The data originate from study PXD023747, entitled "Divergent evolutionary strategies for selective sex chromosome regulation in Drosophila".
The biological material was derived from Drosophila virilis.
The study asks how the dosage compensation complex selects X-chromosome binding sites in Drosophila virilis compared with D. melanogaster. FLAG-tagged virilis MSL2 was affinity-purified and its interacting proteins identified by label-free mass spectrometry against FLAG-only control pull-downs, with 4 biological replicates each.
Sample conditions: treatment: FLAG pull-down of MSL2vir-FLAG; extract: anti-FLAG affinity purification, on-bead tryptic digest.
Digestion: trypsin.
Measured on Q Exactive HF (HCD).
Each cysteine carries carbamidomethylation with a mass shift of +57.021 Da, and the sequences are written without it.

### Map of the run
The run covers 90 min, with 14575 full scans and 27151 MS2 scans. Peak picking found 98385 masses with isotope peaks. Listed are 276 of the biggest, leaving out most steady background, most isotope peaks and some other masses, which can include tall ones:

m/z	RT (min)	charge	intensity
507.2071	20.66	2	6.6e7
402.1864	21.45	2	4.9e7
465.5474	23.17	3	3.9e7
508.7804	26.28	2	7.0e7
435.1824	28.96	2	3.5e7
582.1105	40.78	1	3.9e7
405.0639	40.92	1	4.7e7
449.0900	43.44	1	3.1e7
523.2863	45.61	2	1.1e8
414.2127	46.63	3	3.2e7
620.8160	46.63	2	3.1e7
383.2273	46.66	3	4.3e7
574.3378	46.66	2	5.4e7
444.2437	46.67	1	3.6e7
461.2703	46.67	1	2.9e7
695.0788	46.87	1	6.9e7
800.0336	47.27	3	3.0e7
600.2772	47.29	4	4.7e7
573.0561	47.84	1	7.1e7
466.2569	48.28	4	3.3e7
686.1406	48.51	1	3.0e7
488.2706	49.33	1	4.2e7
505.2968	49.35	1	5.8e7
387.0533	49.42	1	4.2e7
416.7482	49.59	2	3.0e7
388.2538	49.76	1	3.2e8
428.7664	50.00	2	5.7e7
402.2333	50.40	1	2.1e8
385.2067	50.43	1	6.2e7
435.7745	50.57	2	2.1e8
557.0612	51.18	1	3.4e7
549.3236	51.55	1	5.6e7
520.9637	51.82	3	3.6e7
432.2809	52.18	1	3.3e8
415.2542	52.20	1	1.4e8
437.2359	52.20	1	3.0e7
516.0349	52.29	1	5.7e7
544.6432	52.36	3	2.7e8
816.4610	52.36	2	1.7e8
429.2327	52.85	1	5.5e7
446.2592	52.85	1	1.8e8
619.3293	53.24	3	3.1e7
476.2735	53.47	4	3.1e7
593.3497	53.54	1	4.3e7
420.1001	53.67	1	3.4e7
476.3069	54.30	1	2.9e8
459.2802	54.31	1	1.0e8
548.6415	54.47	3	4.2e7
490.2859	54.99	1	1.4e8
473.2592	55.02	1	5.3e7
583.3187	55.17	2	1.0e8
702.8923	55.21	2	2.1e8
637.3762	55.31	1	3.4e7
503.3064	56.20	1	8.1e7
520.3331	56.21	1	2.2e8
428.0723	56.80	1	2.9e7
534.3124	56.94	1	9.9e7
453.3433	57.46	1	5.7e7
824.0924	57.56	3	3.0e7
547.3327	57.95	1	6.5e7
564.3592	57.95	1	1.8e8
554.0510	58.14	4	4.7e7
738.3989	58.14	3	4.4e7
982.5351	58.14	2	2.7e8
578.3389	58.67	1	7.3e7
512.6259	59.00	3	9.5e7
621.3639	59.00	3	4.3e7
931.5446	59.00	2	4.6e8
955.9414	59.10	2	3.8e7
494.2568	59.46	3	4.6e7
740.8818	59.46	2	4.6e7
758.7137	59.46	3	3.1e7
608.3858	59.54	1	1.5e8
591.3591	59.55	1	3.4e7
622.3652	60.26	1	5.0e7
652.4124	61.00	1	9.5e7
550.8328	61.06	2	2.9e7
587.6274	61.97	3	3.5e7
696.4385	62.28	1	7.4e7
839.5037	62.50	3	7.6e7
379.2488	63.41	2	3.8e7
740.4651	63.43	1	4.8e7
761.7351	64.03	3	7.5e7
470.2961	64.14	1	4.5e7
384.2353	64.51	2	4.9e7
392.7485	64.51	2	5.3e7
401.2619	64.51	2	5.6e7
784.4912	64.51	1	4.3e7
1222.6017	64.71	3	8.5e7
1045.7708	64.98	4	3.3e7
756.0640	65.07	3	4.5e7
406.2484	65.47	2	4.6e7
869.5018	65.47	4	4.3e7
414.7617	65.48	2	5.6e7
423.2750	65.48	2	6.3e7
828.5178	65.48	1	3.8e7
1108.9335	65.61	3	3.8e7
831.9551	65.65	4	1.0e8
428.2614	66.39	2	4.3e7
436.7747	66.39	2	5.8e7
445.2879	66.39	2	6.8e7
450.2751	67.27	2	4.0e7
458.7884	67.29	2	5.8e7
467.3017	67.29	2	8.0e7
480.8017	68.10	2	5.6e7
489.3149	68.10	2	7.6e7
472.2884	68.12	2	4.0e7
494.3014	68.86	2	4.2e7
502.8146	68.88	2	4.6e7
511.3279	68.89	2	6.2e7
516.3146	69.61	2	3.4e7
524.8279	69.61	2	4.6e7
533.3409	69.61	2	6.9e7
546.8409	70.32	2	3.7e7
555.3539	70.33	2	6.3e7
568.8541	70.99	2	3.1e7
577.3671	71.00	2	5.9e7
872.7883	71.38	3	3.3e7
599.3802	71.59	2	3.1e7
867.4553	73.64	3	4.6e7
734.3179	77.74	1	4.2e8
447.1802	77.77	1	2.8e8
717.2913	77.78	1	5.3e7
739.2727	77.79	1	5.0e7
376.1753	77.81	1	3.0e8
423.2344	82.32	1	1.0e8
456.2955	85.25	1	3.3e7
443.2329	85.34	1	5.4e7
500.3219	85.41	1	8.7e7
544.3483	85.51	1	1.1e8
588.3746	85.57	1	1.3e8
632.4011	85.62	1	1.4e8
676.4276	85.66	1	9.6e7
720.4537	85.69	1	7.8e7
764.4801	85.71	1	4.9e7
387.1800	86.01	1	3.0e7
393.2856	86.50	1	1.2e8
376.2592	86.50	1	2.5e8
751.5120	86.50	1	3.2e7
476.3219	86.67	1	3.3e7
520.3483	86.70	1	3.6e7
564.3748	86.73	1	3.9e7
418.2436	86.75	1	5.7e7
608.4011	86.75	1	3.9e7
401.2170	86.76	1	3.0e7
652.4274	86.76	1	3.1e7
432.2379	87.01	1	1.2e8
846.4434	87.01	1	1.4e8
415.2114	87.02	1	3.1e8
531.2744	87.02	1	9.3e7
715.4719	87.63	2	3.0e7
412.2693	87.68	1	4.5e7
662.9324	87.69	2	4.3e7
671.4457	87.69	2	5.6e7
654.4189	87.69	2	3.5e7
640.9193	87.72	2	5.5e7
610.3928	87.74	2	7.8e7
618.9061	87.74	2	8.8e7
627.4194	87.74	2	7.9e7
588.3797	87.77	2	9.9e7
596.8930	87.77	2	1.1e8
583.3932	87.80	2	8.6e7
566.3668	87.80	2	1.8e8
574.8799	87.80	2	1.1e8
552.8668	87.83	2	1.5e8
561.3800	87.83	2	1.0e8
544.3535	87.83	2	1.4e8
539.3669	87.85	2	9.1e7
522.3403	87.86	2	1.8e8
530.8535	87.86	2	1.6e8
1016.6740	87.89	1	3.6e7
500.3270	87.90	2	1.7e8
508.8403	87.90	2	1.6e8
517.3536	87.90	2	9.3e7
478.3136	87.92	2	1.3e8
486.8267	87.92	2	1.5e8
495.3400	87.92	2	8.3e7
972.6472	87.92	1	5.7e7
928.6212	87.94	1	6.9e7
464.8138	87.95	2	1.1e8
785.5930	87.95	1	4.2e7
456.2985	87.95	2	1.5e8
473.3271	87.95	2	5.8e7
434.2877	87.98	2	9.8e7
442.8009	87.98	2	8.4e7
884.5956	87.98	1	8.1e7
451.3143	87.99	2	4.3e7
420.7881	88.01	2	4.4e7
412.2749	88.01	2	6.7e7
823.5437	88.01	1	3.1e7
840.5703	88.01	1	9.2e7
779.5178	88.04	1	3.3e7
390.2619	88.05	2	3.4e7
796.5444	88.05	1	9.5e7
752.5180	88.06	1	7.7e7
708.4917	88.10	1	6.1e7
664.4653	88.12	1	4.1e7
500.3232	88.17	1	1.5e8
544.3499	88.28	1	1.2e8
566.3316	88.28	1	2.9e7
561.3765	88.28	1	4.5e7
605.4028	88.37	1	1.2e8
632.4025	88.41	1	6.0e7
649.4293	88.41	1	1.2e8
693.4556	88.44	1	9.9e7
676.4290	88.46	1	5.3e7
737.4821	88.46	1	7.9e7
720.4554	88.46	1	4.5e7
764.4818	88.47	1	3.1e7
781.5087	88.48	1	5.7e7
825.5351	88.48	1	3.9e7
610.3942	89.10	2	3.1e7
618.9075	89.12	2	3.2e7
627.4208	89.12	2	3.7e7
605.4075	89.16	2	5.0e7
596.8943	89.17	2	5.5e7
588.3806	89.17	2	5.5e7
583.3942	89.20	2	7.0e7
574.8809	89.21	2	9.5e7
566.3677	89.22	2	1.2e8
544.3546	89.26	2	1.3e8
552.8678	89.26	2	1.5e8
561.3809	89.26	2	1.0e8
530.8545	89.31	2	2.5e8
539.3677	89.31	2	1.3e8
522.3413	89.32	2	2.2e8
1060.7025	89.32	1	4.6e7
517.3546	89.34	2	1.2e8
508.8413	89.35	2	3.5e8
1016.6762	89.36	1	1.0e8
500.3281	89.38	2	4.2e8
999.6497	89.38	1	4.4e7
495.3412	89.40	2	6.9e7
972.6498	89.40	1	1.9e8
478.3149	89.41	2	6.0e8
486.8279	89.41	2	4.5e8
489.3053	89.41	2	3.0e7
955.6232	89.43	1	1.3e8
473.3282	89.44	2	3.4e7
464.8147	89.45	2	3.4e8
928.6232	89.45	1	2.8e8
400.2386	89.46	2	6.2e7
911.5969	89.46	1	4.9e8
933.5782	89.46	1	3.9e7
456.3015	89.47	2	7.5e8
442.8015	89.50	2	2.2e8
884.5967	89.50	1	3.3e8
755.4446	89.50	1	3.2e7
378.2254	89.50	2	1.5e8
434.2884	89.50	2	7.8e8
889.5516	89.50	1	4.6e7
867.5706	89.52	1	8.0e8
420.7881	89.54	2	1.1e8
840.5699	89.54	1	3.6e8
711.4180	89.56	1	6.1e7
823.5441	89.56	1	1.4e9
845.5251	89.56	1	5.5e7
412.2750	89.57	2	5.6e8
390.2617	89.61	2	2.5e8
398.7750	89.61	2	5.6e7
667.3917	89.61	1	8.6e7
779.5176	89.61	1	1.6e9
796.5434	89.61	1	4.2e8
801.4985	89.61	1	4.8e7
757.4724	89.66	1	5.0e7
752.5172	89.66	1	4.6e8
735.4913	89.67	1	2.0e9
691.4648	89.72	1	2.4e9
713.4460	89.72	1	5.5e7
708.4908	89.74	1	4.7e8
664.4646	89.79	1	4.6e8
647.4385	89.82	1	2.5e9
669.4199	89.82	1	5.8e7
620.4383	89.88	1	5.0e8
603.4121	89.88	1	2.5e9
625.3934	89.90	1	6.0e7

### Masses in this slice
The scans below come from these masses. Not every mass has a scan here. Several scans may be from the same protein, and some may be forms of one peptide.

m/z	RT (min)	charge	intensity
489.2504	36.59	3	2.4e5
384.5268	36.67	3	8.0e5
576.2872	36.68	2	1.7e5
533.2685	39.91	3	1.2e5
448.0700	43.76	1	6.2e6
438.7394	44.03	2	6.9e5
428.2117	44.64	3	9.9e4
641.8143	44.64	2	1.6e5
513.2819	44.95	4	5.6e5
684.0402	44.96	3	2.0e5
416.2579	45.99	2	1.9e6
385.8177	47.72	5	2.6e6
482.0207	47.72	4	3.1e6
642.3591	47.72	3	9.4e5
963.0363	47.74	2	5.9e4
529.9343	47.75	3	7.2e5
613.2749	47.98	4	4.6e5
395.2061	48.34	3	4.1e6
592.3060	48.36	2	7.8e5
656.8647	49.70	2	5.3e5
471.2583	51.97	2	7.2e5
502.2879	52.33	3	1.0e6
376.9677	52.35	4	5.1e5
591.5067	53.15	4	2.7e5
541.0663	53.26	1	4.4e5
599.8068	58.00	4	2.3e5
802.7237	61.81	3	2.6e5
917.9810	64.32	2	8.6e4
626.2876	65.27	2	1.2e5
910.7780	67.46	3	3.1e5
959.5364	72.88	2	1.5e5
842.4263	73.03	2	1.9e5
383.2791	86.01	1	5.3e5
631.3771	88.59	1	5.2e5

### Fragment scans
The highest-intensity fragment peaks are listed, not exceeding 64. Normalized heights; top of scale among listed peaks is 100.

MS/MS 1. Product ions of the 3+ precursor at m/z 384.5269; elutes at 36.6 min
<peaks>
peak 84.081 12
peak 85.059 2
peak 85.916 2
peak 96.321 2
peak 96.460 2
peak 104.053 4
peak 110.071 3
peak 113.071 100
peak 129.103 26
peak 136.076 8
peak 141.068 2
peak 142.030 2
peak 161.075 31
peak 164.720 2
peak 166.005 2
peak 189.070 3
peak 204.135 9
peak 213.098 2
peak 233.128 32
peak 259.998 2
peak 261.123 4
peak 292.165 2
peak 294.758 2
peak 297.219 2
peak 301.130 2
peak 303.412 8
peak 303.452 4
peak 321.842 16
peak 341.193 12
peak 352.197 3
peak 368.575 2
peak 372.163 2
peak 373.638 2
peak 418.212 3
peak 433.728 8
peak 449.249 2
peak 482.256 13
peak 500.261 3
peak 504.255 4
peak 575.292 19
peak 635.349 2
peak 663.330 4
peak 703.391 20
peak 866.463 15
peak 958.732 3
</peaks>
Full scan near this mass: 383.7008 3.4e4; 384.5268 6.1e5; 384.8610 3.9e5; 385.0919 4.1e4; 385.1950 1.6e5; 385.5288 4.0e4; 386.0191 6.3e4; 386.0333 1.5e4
Match: GMPYKAYHGK (99%)
Protein: Large ribosomal subunit protein eL21 (Dvir\GJ15013, B4LQQ0)
Assignments: {"imm. K-NH3": 84.081, "imm. M": 104.053, "imm. H": 110.071, "y1-H2O": 129.103, "imm. Y": 136.076, "a2": 161.075, "b2": 189.070, "y2": 204.135, "y8+++": 321.842, "y3": 341.193, "y6++": 352.197, "internal-AYH": 372.163, "y7++": 433.728, "y8++": 482.256, "internal-KAYH": 500.261, "y4": 504.255, "y5": 575.292, "y6": 703.391, "y7": 866.463}

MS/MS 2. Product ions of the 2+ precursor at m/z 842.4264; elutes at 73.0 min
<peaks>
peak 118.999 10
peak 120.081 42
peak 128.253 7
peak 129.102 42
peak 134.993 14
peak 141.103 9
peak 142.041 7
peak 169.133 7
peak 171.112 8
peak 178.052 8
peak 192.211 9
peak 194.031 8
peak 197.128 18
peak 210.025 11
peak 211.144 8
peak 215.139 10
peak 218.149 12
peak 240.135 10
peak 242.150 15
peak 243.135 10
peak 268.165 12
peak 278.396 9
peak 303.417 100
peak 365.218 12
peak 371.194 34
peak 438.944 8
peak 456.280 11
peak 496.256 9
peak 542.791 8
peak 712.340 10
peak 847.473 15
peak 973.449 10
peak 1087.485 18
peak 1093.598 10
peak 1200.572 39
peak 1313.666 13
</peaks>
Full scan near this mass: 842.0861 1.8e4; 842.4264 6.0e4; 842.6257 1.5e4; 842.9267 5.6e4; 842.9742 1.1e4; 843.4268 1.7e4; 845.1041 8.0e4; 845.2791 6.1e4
Match: AGIEILNNFSEMFAK (99%)
Protein: Protein ref(2)P (Dvir\GJ18227, B4M907)
Assignments: {"imm. F": 120.081, "y1-H2O": 129.102, "y2": 218.149, "b3": 242.150, "y3": 365.218, "b4": 371.194, "y4": 496.256, "y6": 712.340, "y8": 973.449, "y9": 1087.485, "y10": 1200.572, "y11": 1313.666}

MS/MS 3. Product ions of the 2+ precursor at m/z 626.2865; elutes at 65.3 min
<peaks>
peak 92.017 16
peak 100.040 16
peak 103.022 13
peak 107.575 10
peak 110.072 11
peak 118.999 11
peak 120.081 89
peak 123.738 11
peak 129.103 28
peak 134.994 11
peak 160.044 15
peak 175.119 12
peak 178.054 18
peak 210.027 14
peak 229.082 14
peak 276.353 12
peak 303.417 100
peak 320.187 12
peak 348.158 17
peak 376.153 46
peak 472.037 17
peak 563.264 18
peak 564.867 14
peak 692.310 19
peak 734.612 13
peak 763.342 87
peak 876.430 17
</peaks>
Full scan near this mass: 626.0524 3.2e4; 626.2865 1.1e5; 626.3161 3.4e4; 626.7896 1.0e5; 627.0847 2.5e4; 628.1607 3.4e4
Match: [Acetyl]-GEFIAEMQER (99%)
Protein: U3 small nucleolar RNA-associated protein 6 homolog (Dvir\GJ19170, B4M392)
Assignments: {"b1": 100.040, "imm. F": 120.081, "y1": 175.119, "b2": 229.082, "a3": 348.158, "b3": 376.153, "y4": 563.264, "y5": 692.310, "y6": 763.342, "y7": 876.430}

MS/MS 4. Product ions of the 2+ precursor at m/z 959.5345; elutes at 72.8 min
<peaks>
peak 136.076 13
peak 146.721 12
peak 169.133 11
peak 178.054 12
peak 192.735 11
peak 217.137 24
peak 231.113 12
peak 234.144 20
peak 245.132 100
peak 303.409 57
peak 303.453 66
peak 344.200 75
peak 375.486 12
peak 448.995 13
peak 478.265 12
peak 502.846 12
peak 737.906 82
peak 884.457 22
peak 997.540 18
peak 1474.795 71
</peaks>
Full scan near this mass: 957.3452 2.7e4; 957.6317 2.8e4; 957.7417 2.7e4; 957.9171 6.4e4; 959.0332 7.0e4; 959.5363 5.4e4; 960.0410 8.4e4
Match: IMVVPPAKDFIDIMLSK as its M+1 isotope (90%)
Protein: Nucleolar GTP-binding protein 1 (Dvir\GJ21086, B4LN40)
Assignments: {"a2": 217.137, "y2": 234.144, "b2": 245.132, "b3": 344.200, "y4": 478.265, "y13++": 737.906, "y13": 1474.795}

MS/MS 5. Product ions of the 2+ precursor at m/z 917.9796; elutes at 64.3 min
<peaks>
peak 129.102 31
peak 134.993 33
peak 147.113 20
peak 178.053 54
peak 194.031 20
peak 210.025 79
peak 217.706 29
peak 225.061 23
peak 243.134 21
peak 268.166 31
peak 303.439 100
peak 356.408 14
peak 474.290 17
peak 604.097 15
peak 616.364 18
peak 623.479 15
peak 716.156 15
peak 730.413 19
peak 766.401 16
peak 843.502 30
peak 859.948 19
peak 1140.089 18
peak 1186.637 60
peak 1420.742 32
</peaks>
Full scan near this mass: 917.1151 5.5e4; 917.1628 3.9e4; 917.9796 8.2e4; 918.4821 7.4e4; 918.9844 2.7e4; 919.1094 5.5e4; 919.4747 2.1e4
Match: ATIESFSQQLNAADLVK (90%)
Protein: FHA domain-containing protein (Dvir\GJ12221, B4LFG7)
Assignments: {"y1-H2O": 129.102, "y1": 147.113, "b3-H2O": 268.166, "y4": 474.290, "y6": 616.364, "y7": 730.413, "y14-H2O++": 766.401, "y8": 843.502, "y11": 1186.637, "y13": 1420.742}

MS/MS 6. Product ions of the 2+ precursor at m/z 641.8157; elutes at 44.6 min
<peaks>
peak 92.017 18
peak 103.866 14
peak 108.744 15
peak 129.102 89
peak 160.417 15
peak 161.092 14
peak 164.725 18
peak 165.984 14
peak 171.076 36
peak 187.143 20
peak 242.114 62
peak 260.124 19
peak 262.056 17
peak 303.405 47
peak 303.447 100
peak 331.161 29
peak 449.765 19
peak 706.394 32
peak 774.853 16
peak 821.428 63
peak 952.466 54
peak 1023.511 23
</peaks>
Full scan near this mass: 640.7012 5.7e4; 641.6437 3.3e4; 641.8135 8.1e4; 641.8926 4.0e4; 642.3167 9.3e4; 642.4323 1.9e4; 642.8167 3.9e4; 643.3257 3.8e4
Match: TSAAMDANFARK (90%)
Protein: CBF1-interacting co-repressor CIR N-terminal domain-containing protein (Dvir\GJ17378, B4LUU1)
Assignments: {"y1-H2O": 129.102, "a2": 161.092, "b2-H2O": 171.076, "b3-H2O": 242.114, "b3": 260.124, "b4": 331.161, "y6": 706.394, "y7": 821.428, "y8": 952.466, "y9": 1023.511}

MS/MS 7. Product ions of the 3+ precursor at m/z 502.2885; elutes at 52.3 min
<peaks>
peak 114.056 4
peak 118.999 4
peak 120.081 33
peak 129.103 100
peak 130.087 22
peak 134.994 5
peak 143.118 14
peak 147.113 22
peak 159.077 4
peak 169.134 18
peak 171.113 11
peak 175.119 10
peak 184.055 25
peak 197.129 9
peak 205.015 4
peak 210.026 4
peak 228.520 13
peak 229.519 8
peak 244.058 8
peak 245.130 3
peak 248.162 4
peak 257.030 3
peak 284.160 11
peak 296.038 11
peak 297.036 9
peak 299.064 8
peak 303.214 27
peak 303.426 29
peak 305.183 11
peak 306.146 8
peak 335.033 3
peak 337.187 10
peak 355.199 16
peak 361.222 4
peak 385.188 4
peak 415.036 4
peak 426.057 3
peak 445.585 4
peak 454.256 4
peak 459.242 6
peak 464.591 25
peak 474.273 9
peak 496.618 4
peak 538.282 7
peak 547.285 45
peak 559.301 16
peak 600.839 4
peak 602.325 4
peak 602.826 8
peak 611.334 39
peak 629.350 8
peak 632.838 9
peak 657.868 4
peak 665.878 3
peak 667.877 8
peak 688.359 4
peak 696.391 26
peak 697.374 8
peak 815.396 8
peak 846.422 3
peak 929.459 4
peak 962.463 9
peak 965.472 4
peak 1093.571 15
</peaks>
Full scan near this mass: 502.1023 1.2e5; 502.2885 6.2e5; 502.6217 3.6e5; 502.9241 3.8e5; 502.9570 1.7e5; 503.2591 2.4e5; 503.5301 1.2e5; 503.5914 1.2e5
Match: LGLKGEADRFIGTK (99%)
Protein: Nucleolar GTP-binding protein 1 (Dvir\GJ21086, B4LN40)
Assignments: {"imm. F": 120.081, "y1-H2O": 129.103, "y1-NH3": 130.087, "a2": 143.118, "y1": 147.113, "b2": 171.113, "y2": 248.162, "y3": 305.183, "y6++": 361.222, "y12+++": 445.585, "y8++": 454.256, "y13+++": 464.591, "precursor-NH3+++": 496.618, "y10-H2O++": 538.282, "y10++": 547.285, "b11++": 600.839, "y11-H2O++": 602.325, "y11-NH3++": 602.826, "y11++": 611.334, "b12++": 629.350, "y12++": 667.877, "y13++": 696.391, "y10": 1093.571}

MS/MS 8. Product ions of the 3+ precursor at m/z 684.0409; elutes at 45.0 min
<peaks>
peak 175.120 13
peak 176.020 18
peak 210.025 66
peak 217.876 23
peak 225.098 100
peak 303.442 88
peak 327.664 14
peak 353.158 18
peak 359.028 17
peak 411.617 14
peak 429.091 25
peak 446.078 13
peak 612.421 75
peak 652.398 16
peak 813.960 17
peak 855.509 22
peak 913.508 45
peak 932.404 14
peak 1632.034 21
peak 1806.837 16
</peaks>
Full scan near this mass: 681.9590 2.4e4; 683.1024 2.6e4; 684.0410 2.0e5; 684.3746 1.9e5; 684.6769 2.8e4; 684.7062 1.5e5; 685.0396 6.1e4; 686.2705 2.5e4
Match: SHQALENTSKVQDPIVKR (90%)
Protein: Ribosome biogenesis protein NOP53 (Dvir\GJ15381, B4MD84)
Assignments: {"y1": 175.120, "b2": 225.098, "b3": 353.158, "y5": 612.421, "y14++": 813.960, "y7": 855.509, "y16++": 913.508}

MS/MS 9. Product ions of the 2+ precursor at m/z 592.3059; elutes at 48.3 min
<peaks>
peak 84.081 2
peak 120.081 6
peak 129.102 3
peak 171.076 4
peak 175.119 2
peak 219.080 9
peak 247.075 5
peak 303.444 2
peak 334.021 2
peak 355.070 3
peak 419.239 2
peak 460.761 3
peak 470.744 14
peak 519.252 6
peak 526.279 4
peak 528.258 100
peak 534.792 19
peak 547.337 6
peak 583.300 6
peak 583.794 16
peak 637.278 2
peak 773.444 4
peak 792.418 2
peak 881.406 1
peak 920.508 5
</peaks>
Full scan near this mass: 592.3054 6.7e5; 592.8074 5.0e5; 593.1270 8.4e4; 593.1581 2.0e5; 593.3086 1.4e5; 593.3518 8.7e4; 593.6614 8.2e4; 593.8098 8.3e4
Match: DMFSRPFRK (99%)
Protein: Large ribosomal subunit protein eL21 (Dvir\GJ15013, B4LQQ0)
Assignments: {"imm. K-NH3": 84.081, "imm. F": 120.081, "y1-H2O": 129.102, "a2": 219.080, "b2": 247.075, "y7-NH3++": 460.761, "b8++": 519.252, "y8-NH3++": 526.279, "y8++": 534.792, "y4": 547.337, "precursor-H2O++": 583.300, "precursor-NH3++": 583.794, "b5": 637.278, "y6-NH3": 773.444, "b7": 881.406, "y7-NH3": 920.508}

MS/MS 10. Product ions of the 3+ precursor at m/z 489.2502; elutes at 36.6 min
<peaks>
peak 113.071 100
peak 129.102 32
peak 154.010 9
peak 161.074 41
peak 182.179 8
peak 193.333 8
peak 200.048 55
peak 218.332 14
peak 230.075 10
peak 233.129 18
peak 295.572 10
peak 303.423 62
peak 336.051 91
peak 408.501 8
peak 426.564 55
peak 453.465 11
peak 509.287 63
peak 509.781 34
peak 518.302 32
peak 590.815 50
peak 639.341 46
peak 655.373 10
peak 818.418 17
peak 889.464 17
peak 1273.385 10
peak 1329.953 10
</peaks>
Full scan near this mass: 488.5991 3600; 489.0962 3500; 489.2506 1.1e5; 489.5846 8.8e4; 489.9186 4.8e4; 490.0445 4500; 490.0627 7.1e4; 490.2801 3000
Compared with scan 1, this peptide measures about 314.17 Da heavier. Shifted by that mass, divided by the ion's charge: scan 1's y2 to 518.302 (y5 here), y3 to 655.373 (y6 here), y4 to 818.418 (y7 here), y5 to 889.464 (y8 here), y6++ to 509.287 (y9++ here).
Match: GMPYKAYHGKTGR (99%)
Protein: Large ribosomal subunit protein eL21 (Dvir\GJ15013, B4LQQ0)
Assignments: {"a2": 161.074, "y11+++": 426.564, "y9++": 509.287, "y5": 518.302, "y10++": 590.815, "y11++": 639.341, "y6": 655.373, "y7": 818.418, "y8": 889.464}

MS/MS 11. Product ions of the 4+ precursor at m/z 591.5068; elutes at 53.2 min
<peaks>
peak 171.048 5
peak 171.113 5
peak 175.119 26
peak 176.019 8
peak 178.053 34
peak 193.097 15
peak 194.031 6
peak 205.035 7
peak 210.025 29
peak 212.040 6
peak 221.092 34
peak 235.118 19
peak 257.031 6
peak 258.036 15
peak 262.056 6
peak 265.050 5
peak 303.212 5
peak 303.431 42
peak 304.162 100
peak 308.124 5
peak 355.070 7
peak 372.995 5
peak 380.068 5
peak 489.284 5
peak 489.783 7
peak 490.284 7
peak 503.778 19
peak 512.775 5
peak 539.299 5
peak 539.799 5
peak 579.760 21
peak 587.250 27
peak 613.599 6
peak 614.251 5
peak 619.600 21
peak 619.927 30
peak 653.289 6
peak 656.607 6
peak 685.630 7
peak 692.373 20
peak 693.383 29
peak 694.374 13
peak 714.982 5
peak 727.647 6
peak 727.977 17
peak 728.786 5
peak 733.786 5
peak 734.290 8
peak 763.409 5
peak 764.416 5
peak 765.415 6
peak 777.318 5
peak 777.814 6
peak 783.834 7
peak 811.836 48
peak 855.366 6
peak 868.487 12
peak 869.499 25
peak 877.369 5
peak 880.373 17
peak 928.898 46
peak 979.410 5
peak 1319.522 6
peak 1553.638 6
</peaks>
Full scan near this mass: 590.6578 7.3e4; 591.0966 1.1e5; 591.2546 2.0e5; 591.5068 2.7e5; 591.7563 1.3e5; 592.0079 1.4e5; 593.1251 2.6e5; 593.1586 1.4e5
Match: YGSPTPHGYEDFSRDSFDER as its M+1 isotope (99%)
Protein: RNA-binding protein lark (Dvir\GJ26000, A0A0Q9WRU6)
Assignments: {"y1": 175.119, "a2": 193.097, "b2": 221.092, "internal-PH": 235.118, "y2": 304.162, "b3": 308.124, "y9++": 579.760, "y14+++": 587.250, "y15+++": 619.600, "y5": 653.289, "y17+++": 685.630, "y13++": 811.836, "b15++": 855.366, "y14++": 880.373, "y15++": 928.898, "y16++": 979.410}

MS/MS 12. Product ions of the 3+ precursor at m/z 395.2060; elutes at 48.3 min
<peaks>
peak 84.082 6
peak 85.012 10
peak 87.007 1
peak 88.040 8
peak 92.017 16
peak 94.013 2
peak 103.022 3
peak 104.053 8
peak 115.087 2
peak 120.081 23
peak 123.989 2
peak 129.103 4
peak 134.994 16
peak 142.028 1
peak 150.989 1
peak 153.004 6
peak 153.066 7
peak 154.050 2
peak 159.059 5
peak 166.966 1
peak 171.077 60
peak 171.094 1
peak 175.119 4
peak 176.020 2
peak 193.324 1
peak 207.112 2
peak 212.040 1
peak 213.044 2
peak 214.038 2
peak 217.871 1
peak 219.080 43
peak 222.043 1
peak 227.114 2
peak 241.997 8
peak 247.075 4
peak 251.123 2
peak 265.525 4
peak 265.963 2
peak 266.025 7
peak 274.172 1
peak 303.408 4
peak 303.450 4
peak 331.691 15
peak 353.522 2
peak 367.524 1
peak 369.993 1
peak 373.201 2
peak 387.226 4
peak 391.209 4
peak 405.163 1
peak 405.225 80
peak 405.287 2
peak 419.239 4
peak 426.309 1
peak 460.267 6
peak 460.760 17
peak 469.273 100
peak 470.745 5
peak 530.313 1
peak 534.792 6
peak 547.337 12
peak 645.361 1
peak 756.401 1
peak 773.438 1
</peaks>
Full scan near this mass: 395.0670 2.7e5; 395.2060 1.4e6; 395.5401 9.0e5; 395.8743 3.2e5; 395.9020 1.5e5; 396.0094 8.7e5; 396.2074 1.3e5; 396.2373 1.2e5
Same neutral mass as scan 9, in a different charge state and at about the same time. The peaks in common include that scan's b2, y4 and y8++.
Match: DMFSRPFRK (80%)
Protein: Large ribosomal subunit protein eL21 (Dvir\GJ15013, B4LQQ0), if the peptide is right
Assignments: {"imm. K-NH3": 84.082, "a1": 88.040, "imm. M": 104.053, "imm. F": 120.081, "y1-H2O": 129.103, "a2": 219.080, "b2": 247.075, "y4++": 274.172, "internal-FSR-H2O": 373.201, "y6-NH3++": 387.226, "internal-FSR": 391.209, "y7-H2O++": 460.267, "y7-NH3++": 460.760, "y7++": 469.273, "y4-NH3": 530.313, "y8++": 534.792, "y4": 547.337, "y6-NH3": 773.438}

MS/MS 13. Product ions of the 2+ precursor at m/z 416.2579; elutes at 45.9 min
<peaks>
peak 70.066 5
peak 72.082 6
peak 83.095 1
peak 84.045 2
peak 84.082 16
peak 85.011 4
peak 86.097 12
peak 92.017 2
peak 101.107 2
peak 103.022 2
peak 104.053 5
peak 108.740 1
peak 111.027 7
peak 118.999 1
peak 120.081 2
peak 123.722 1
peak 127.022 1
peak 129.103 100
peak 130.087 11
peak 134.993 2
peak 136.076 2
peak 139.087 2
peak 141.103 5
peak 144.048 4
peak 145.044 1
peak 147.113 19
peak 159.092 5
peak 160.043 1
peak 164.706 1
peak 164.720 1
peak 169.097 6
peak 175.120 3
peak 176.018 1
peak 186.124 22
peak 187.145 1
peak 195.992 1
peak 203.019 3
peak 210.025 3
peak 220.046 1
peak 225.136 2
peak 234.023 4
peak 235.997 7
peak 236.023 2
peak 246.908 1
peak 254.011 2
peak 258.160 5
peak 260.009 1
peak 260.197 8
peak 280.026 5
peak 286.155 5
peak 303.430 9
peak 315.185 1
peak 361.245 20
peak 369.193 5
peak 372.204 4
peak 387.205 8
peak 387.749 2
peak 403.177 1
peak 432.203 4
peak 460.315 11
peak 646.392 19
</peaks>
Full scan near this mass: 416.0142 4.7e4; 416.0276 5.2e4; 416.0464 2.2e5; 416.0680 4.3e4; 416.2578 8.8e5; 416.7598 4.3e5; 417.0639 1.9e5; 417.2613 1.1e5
Match: GKWVTLK (95%)
Protein: Large ribosomal subunit protein eL21 (Dvir\GJ15013, B4LQQ0)
Assignments: {"imm. V": 72.082, "imm. K-NH3": 84.082, "imm. L/I": 86.097, "imm. K": 101.107, "y1-H2O": 129.103, "y1-NH3": 130.087, "y1": 147.113, "imm. W": 159.092, "b2-NH3": 169.097, "b2": 186.124, "y2": 260.197, "y5-NH3++": 315.185, "y3": 361.245, "internal-WVT-H2O": 369.193, "b3": 372.204, "internal-WVT": 387.205, "y6++": 387.749, "y4": 460.315, "y5": 646.392}

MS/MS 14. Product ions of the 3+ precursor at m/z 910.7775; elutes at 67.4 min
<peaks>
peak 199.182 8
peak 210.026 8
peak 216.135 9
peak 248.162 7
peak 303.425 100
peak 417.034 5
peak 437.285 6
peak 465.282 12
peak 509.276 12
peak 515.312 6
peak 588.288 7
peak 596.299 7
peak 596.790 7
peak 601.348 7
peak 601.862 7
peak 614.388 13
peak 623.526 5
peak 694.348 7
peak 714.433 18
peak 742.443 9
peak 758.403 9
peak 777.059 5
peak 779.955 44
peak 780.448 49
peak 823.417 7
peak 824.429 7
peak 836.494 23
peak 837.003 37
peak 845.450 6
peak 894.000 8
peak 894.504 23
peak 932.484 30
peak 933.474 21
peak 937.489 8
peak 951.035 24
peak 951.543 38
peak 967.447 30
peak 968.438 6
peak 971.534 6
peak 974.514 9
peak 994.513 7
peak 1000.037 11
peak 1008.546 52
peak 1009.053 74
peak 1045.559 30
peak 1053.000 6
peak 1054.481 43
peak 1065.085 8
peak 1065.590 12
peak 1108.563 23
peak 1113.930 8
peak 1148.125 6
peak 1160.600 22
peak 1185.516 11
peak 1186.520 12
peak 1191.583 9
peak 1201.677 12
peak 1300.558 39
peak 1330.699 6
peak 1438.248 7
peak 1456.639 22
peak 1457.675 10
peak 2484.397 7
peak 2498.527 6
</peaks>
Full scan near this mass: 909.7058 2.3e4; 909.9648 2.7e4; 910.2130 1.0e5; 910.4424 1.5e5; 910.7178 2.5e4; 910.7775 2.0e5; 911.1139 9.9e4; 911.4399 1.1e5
Match: SVSKLVQTMEGLGVDMSGSENANFTK as its M+1 isotope (99%)
Protein: Nucleolar GTP-binding protein 1 (Dvir\GJ21086, B4LN40)
Assignments: {"y2": 248.162, "y4": 509.276, "b5": 515.312, "b6": 614.388, "y6": 694.348, "b7": 742.443, "y9": 967.447, "y10": 1054.481, "b11": 1160.600, "y11": 1185.516, "y11 isotope": 1186.520, "y12": 1300.558, "b13": 1330.699, "y14": 1456.639}

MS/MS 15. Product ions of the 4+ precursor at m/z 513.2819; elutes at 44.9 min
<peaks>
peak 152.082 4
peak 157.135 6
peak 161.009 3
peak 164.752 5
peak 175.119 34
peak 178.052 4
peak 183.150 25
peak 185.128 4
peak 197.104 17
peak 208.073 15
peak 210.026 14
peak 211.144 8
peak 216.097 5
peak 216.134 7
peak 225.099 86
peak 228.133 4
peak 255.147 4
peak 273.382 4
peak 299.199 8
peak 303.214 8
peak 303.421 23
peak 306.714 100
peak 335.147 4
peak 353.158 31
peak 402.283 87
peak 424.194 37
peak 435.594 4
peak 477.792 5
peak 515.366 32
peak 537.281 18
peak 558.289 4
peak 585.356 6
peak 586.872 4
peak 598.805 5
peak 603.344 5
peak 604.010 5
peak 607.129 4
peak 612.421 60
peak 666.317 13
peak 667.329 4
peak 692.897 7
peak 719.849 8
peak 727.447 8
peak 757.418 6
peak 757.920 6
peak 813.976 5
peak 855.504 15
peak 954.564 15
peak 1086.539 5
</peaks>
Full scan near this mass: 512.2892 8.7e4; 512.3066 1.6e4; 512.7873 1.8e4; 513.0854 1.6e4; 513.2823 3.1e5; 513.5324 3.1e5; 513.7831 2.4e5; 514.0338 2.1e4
Same neutral mass as scan 8, in a different charge state and at about the same time. The peaks in common include that scan's b2, b3, y1, y5 and y7.
Match: SHQALENTSKVQDPIVKR (99%)
Protein: Ribosome biogenesis protein NOP53 (Dvir\GJ15381, B4MD84)
Assignments: {"internal-AL-CO": 157.135, "y1": 175.119, "internal-PI-CO": 183.150, "internal-AL": 185.128, "a2": 197.104, "internal-PI": 211.144, "internal-NT": 216.097, "internal-SK": 216.134, "b2": 225.099, "internal-VQ": 228.133, "y2": 303.214, "y5++": 306.714, "b3-H2O": 335.147, "b3": 353.158, "y3": 402.283, "b4": 424.194, "y8++": 477.792, "y4": 515.366, "b5": 537.281, "y10++": 585.356, "y5": 612.421, "b6": 666.317, "y12++": 692.897, "b13++": 719.849, "y6": 727.447, "y13++": 757.418, "y13++ isotope": 757.920, "y7": 855.504, "y8": 954.564}

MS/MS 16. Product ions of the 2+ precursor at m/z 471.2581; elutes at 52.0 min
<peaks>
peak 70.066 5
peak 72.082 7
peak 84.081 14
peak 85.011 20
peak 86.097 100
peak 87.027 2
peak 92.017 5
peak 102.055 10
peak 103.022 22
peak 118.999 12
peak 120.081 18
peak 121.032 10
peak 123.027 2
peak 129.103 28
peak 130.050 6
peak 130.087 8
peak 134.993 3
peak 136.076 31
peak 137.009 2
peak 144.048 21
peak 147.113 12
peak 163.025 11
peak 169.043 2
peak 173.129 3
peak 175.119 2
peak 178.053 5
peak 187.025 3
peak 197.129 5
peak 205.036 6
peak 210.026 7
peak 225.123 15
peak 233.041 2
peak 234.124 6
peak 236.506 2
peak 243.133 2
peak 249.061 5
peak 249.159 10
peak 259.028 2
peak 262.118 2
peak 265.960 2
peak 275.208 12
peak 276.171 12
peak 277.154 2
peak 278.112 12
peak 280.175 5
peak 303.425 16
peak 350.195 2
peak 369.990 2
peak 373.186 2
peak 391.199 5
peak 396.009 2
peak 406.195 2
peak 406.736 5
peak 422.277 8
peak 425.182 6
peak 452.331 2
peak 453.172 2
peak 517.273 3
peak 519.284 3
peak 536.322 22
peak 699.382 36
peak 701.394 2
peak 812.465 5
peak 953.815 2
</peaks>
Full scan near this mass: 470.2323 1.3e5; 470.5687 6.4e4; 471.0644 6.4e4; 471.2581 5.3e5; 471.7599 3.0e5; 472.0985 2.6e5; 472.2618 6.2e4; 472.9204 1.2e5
Match: [Acetyl]-SLYNFKK (99%)
Protein: Nucleolar GTP-binding protein 1 (Dvir\GJ21086, B4LN40)
Assignments: {"imm. K-NH3": 84.081, "imm. L/I": 86.097, "a1": 102.055, "imm. F": 120.081, "y1-H2O": 129.103, "b1": 130.050, "y1-NH3": 130.087, "imm. Y": 136.076, "y1": 147.113, "b2-H2O": 225.123, "internal-NF-CO": 234.124, "b2": 243.133, "internal-LY-CO": 249.159, "internal-NF": 262.118, "y2": 275.208, "internal-FK": 276.171, "internal-LY": 277.154, "internal-YN": 278.112, "y5++": 350.195, "internal-LYN": 391.199, "b3": 406.195, "y6++": 406.736, "y3": 422.277, "internal-YNF": 425.182, "y4": 536.322, "y5": 699.382, "y6": 812.465}

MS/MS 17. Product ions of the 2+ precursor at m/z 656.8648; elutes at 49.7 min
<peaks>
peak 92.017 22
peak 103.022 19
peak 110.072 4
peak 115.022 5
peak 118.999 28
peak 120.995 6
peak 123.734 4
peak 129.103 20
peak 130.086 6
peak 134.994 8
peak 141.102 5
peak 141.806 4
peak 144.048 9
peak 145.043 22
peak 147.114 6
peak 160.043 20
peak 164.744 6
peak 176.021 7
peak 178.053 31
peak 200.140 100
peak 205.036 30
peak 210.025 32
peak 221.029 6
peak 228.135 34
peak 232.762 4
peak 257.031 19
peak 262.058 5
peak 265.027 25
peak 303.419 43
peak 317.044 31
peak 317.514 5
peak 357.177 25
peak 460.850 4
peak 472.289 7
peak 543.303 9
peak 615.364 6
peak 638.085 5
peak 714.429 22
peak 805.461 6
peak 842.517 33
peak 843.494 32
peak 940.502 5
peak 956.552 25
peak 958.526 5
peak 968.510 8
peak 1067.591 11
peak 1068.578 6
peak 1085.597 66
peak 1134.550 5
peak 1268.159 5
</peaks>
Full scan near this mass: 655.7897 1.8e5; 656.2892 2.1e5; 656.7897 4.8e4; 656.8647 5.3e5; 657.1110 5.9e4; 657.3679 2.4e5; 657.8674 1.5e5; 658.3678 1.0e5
Match: NIELEVRNPTK (99%)
Protein: Ribosome biogenesis protein NOP53 (Dvir\GJ15381, B4MD84)
Assignments: {"y1-H2O": 129.103, "y1-NH3": 130.086, "y1": 147.114, "a2": 200.140, "b2": 228.135, "b3": 357.177, "y9++": 543.303, "y5": 615.364, "y6": 714.429, "y8": 956.552, "b8": 968.510, "y9-H2O": 1067.591, "y9-NH3": 1068.578, "y9": 1085.597}

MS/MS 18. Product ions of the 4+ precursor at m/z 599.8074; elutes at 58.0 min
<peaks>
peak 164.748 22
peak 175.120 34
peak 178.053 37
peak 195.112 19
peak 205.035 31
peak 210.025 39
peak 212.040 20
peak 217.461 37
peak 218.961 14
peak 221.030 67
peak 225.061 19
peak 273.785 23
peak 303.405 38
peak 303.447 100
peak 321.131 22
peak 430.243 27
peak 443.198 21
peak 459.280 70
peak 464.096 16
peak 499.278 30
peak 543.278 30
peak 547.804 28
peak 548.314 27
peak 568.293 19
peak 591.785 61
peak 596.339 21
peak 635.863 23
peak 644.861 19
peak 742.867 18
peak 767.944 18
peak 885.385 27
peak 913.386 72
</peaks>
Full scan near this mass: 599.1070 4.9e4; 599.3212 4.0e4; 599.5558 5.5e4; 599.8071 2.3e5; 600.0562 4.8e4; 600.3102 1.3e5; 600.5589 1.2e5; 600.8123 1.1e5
Match: MYSRDPYPPPPPPPPFLRDR as its M+1 isotope (90%)
Protein: RNA-binding protein lark (Dvir\GJ26000, A0A0Q9WRU6)
Assignments: {"y1": 175.120, "y11+++": 430.243, "y8++": 499.278, "y9++": 547.804, "y10++": 596.339, "y11-H2O++": 635.863, "y11++": 644.861, "a7": 885.385, "b7": 913.386}

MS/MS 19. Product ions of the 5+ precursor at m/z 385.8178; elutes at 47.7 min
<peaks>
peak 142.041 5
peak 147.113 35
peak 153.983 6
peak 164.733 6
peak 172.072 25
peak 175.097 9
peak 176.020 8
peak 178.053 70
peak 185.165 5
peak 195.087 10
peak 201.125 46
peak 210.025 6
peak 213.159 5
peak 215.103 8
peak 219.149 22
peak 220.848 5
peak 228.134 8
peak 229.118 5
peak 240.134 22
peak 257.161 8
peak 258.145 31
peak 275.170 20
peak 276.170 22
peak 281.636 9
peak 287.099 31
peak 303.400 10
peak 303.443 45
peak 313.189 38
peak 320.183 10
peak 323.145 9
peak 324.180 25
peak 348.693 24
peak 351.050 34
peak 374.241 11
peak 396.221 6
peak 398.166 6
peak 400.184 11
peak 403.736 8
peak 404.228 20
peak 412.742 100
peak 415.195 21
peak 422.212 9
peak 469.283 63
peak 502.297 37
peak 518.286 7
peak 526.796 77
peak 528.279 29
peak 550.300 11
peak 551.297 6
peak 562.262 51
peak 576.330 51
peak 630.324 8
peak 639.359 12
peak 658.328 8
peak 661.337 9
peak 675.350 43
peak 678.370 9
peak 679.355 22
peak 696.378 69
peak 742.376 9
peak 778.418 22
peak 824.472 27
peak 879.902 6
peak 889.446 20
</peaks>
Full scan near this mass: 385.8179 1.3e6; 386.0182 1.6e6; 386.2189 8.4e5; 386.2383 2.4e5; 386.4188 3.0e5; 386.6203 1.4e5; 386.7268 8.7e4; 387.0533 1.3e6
Match: VFKNGDIVDIKGHGAVQK (99%)
Protein: Large ribosomal subunit protein eL21 (Dvir\GJ15013, B4LQQ0)
Assignments: {"y1": 147.113, "internal-NG": 172.072, "internal-IV-CO": 185.165, "internal-GH": 195.087, "internal-DI-CO": 201.125, "internal-IV": 213.159, "internal-VD": 215.103, "a2": 219.149, "internal-VQ": 228.134, "internal-DI": 229.118, "y2-H2O": 257.161, "y2-NH3": 258.145, "y2": 275.170, "internal-FK": 276.170, "internal-NGD": 287.099, "y9+++": 313.189, "y6++": 320.183, "internal-GHGA": 323.145, "y7++": 348.693, "y3": 374.241, "internal-NGDI": 400.184, "y8-NH3++": 404.228, "y8++": 412.742, "internal-KNGD": 415.195, "y9++": 469.283, "y5": 502.297, "y10-NH3++": 518.286, "y10++": 526.796, "b10++": 551.297, "y11++": 576.330, "y6": 639.359, "b6": 661.337, "y7-NH3": 679.355, "y7": 696.378, "y8": 824.472}

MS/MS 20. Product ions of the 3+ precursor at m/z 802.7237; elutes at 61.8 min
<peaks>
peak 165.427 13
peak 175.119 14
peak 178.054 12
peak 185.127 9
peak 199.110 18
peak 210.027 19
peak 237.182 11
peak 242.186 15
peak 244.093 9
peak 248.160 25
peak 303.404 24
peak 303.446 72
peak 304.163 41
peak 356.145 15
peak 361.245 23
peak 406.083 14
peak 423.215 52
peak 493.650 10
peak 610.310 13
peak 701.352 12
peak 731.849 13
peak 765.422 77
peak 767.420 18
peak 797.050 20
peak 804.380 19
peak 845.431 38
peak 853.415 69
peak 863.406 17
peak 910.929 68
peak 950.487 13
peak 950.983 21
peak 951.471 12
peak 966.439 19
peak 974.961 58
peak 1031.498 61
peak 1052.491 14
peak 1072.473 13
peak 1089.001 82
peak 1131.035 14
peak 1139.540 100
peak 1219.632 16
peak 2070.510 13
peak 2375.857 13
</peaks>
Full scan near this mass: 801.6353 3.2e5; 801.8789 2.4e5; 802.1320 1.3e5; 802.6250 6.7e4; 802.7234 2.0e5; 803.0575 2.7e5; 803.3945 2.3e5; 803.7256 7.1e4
Match: KTDIQDVEQFLEDQRQEER (99%)
Protein: Ribosome biogenesis protein NOP53 (Dvir\GJ15381, B4MD84)
Assignments: {"y1": 175.119, "internal-QD": 244.093, "y2": 304.163, "y6++": 423.215, "b6": 701.352, "precursor-NH3+++": 797.050, "y6": 845.431, "y13++": 853.415, "y14++": 910.929, "y15-NH3++": 966.439, "y15++": 974.961, "y16++": 1031.498, "y8-NH3": 1072.473, "y17++": 1089.001, "y18-NH3++": 1131.035, "y18++": 1139.540}

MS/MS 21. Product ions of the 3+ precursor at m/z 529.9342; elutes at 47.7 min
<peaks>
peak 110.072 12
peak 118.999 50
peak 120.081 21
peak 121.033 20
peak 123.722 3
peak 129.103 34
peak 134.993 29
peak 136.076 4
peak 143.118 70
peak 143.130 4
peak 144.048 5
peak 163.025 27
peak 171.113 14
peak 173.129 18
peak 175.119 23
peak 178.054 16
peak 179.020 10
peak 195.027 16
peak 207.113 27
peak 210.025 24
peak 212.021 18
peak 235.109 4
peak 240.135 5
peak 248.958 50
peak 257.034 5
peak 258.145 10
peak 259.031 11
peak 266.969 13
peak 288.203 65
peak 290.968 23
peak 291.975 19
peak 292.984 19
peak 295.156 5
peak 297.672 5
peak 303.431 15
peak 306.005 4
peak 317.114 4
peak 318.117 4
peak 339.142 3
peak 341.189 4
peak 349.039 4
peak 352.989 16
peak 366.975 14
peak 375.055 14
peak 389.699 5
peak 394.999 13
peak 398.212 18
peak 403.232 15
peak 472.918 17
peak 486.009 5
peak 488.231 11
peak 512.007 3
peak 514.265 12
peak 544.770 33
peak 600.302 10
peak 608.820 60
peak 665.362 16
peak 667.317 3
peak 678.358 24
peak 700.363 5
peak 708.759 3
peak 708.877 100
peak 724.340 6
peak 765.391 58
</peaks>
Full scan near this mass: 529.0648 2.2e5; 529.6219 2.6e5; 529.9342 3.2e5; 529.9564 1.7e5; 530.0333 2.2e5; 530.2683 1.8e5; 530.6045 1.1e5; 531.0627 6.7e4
Match: NSHKEAGVSFQDLR (99%)
Protein: Ribosome biogenesis protein NOP53 (Dvir\GJ15381, B4MD84)
Assignments: {"imm. H": 110.072, "imm. F": 120.081, "y1": 175.119, "y2": 288.203, "b3": 339.142, "y3": 403.232, "y4-NH3": 514.265, "b6": 667.317, "y5": 678.358, "b7": 724.340, "y6": 765.391}

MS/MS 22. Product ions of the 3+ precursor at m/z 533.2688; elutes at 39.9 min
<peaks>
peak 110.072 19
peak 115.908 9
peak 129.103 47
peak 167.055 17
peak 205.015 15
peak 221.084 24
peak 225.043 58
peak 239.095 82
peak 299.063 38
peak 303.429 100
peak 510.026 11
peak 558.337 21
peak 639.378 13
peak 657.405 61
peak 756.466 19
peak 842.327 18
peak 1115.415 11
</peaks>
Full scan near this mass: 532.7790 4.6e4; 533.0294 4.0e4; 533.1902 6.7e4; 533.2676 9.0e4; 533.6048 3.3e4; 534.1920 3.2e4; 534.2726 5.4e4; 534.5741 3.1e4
Match: SSHENDTAVVSRAPK (60%)
Protein: Ras-related GTP-binding protein C (Dvir\GJ20218, B4LJN3), if the peptide is right
Assignments: {"imm. H": 110.072, "y1-H2O": 129.103, "y5": 558.337, "y6": 657.405, "y7": 756.466, "b8": 842.327}

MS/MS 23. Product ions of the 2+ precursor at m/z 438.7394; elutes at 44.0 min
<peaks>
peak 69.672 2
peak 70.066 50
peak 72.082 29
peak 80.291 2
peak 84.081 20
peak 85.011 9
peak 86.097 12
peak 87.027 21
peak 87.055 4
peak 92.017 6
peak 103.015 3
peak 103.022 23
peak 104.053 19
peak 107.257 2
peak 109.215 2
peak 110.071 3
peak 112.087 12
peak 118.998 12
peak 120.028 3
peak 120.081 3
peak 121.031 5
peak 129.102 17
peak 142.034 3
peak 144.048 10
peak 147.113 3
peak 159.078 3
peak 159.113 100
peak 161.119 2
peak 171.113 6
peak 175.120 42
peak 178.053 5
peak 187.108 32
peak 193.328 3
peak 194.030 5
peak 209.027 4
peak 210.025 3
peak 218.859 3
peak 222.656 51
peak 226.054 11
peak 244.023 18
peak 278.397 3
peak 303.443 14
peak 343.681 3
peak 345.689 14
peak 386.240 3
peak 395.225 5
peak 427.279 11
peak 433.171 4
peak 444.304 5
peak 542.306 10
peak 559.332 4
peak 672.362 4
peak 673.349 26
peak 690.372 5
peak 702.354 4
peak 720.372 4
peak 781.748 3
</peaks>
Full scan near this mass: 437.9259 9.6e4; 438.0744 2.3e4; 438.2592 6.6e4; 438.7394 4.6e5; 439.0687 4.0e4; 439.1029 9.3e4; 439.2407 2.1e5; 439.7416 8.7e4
Match: SVMDLRR (85%)
Protein: Nucleolar GTP-binding protein 1 (Dvir\GJ21086, B4LN40)
Assignments: {"imm. V": 72.082, "imm. L/I": 86.097, "imm. M": 104.053, "imm. R-NH3": 112.087, "a2": 159.113, "y1": 175.120, "b2": 187.108, "y5++": 345.689, "y6++": 395.225, "y3-NH3": 427.279, "b4": 433.171, "y3": 444.304, "y4-NH3": 542.306, "y4": 559.332, "y5-H2O": 672.362, "y5-NH3": 673.349, "y5": 690.372, "b6": 702.354}

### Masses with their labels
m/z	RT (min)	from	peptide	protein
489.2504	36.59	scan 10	GMPYKAYHGKTGR	Large ribosomal subunit protein eL21 (B4LQQ0)
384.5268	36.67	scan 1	GMPYKAYHGK	Large ribosomal subunit protein eL21 (B4LQQ0)
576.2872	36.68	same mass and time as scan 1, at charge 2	GMPYKAYHGK	Large ribosomal subunit protein eL21 (B4LQQ0)
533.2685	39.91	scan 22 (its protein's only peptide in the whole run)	SSHENDTAVVSRAPK (uncertain)	Ras-related GTP-binding protein C (B4LJN3), if the peptide is right (rests on one peptide)
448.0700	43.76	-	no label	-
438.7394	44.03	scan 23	SVMDLRR	Nucleolar GTP-binding protein 1 (B4LN40)
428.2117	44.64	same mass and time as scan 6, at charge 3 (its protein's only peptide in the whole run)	TSAAMDANFARK	CBF1-interacting co-repressor CIR N-terminal domain-containing protein (B4LUU1) (rests on one peptide)
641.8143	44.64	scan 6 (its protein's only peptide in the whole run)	TSAAMDANFARK	CBF1-interacting co-repressor CIR N-terminal domain-containing protein (B4LUU1) (rests on one peptide)
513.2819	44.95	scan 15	SHQALENTSKVQDPIVKR	Ribosome biogenesis protein NOP53 (B4MD84)
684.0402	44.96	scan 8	SHQALENTSKVQDPIVKR	Ribosome biogenesis protein NOP53 (B4MD84)
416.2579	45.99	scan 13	GKWVTLK	Large ribosomal subunit protein eL21 (B4LQQ0)
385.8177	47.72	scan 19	VFKNGDIVDIKGHGAVQK	Large ribosomal subunit protein eL21 (B4LQQ0)
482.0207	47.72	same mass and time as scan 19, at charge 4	VFKNGDIVDIKGHGAVQK	Large ribosomal subunit protein eL21 (B4LQQ0)
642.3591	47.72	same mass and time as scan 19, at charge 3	VFKNGDIVDIKGHGAVQK	Large ribosomal subunit protein eL21 (B4LQQ0)
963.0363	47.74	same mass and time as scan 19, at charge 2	VFKNGDIVDIKGHGAVQK	Large ribosomal subunit protein eL21 (B4LQQ0)
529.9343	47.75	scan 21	NSHKEAGVSFQDLR	Ribosome biogenesis protein NOP53 (B4MD84)
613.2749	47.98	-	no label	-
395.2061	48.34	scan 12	DMFSRPFRK (uncertain)	Large ribosomal subunit protein eL21 (B4LQQ0), if the peptide is right
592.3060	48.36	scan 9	DMFSRPFRK	Large ribosomal subunit protein eL21 (B4LQQ0)
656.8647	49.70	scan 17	NIELEVRNPTK	Ribosome biogenesis protein NOP53 (B4MD84)
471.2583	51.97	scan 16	[Acetyl]-SLYNFKK	Nucleolar GTP-binding protein 1 (B4LN40)
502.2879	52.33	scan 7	LGLKGEADRFIGTK	Nucleolar GTP-binding protein 1 (B4LN40)
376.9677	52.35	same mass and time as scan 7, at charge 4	LGLKGEADRFIGTK	Nucleolar GTP-binding protein 1 (B4LN40)
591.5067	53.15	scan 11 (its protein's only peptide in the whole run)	YGSPTPHGYEDFSRDSFDER as its M+1 isotope	RNA-binding protein lark (A0A0Q9WRU6) (rests on one peptide)
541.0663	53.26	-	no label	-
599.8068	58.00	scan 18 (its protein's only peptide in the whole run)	MYSRDPYPPPPPPPPFLRDR as its M+1 isotope	RNA-binding protein lark (A0A0Q9WRU6) (rests on one peptide)
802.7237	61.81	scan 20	KTDIQDVEQFLEDQRQEER	Ribosome biogenesis protein NOP53 (B4MD84)
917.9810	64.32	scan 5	ATIESFSQQLNAADLVK	FHA domain-containing protein (B4LFG7)
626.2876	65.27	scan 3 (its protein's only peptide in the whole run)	[Acetyl]-GEFIAEMQER	U3 small nucleolar RNA-associated protein 6 homolog (B4M392) (rests on one peptide)
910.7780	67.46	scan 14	SVSKLVQTMEGLGVDMSGSENANFTK as its M+1 isotope	Nucleolar GTP-binding protein 1 (B4LN40)
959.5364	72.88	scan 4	IMVVPPAKDFIDIMLSK as its M+1 isotope	Nucleolar GTP-binding protein 1 (B4LN40)
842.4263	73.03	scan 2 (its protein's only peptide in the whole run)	AGIEILNNFSEMFAK	Protein ref(2)P (B4M907) (rests on one peptide)
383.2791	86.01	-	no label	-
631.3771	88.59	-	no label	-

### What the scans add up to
- Scans 1, 9, 10, 13 and 19: 5 peptides of Large ribosomal subunit protein eL21 (Dvir\GJ15013, B4LQQ0). These scans cover residues 13-21, 33-63 and 123-129 of its 159 residues. Scan 12 may belong here too.
- Scans 4, 7, 14, 16 and 23: 5 peptides of Nucleolar GTP-binding protein 1 (Dvir\GJ21086, B4LN40). These scans cover residues 2-25, 523-555 and 621-634 of its 652 residues.
- Scans 8, 15, 17, 20 and 21: 4 peptides of Ribosome biogenesis protein NOP53 (Dvir\GJ15381, B4MD84). These scans cover residues 23-41, 84-101, 112-122 and 447-460 of its 479 residues.
- Scans 11 and 18: 2 peptides of RNA-binding protein lark (Dvir\GJ26000, A0A0Q9WRU6). These scans cover residues 207-226 and 311-330 of its 350 residues.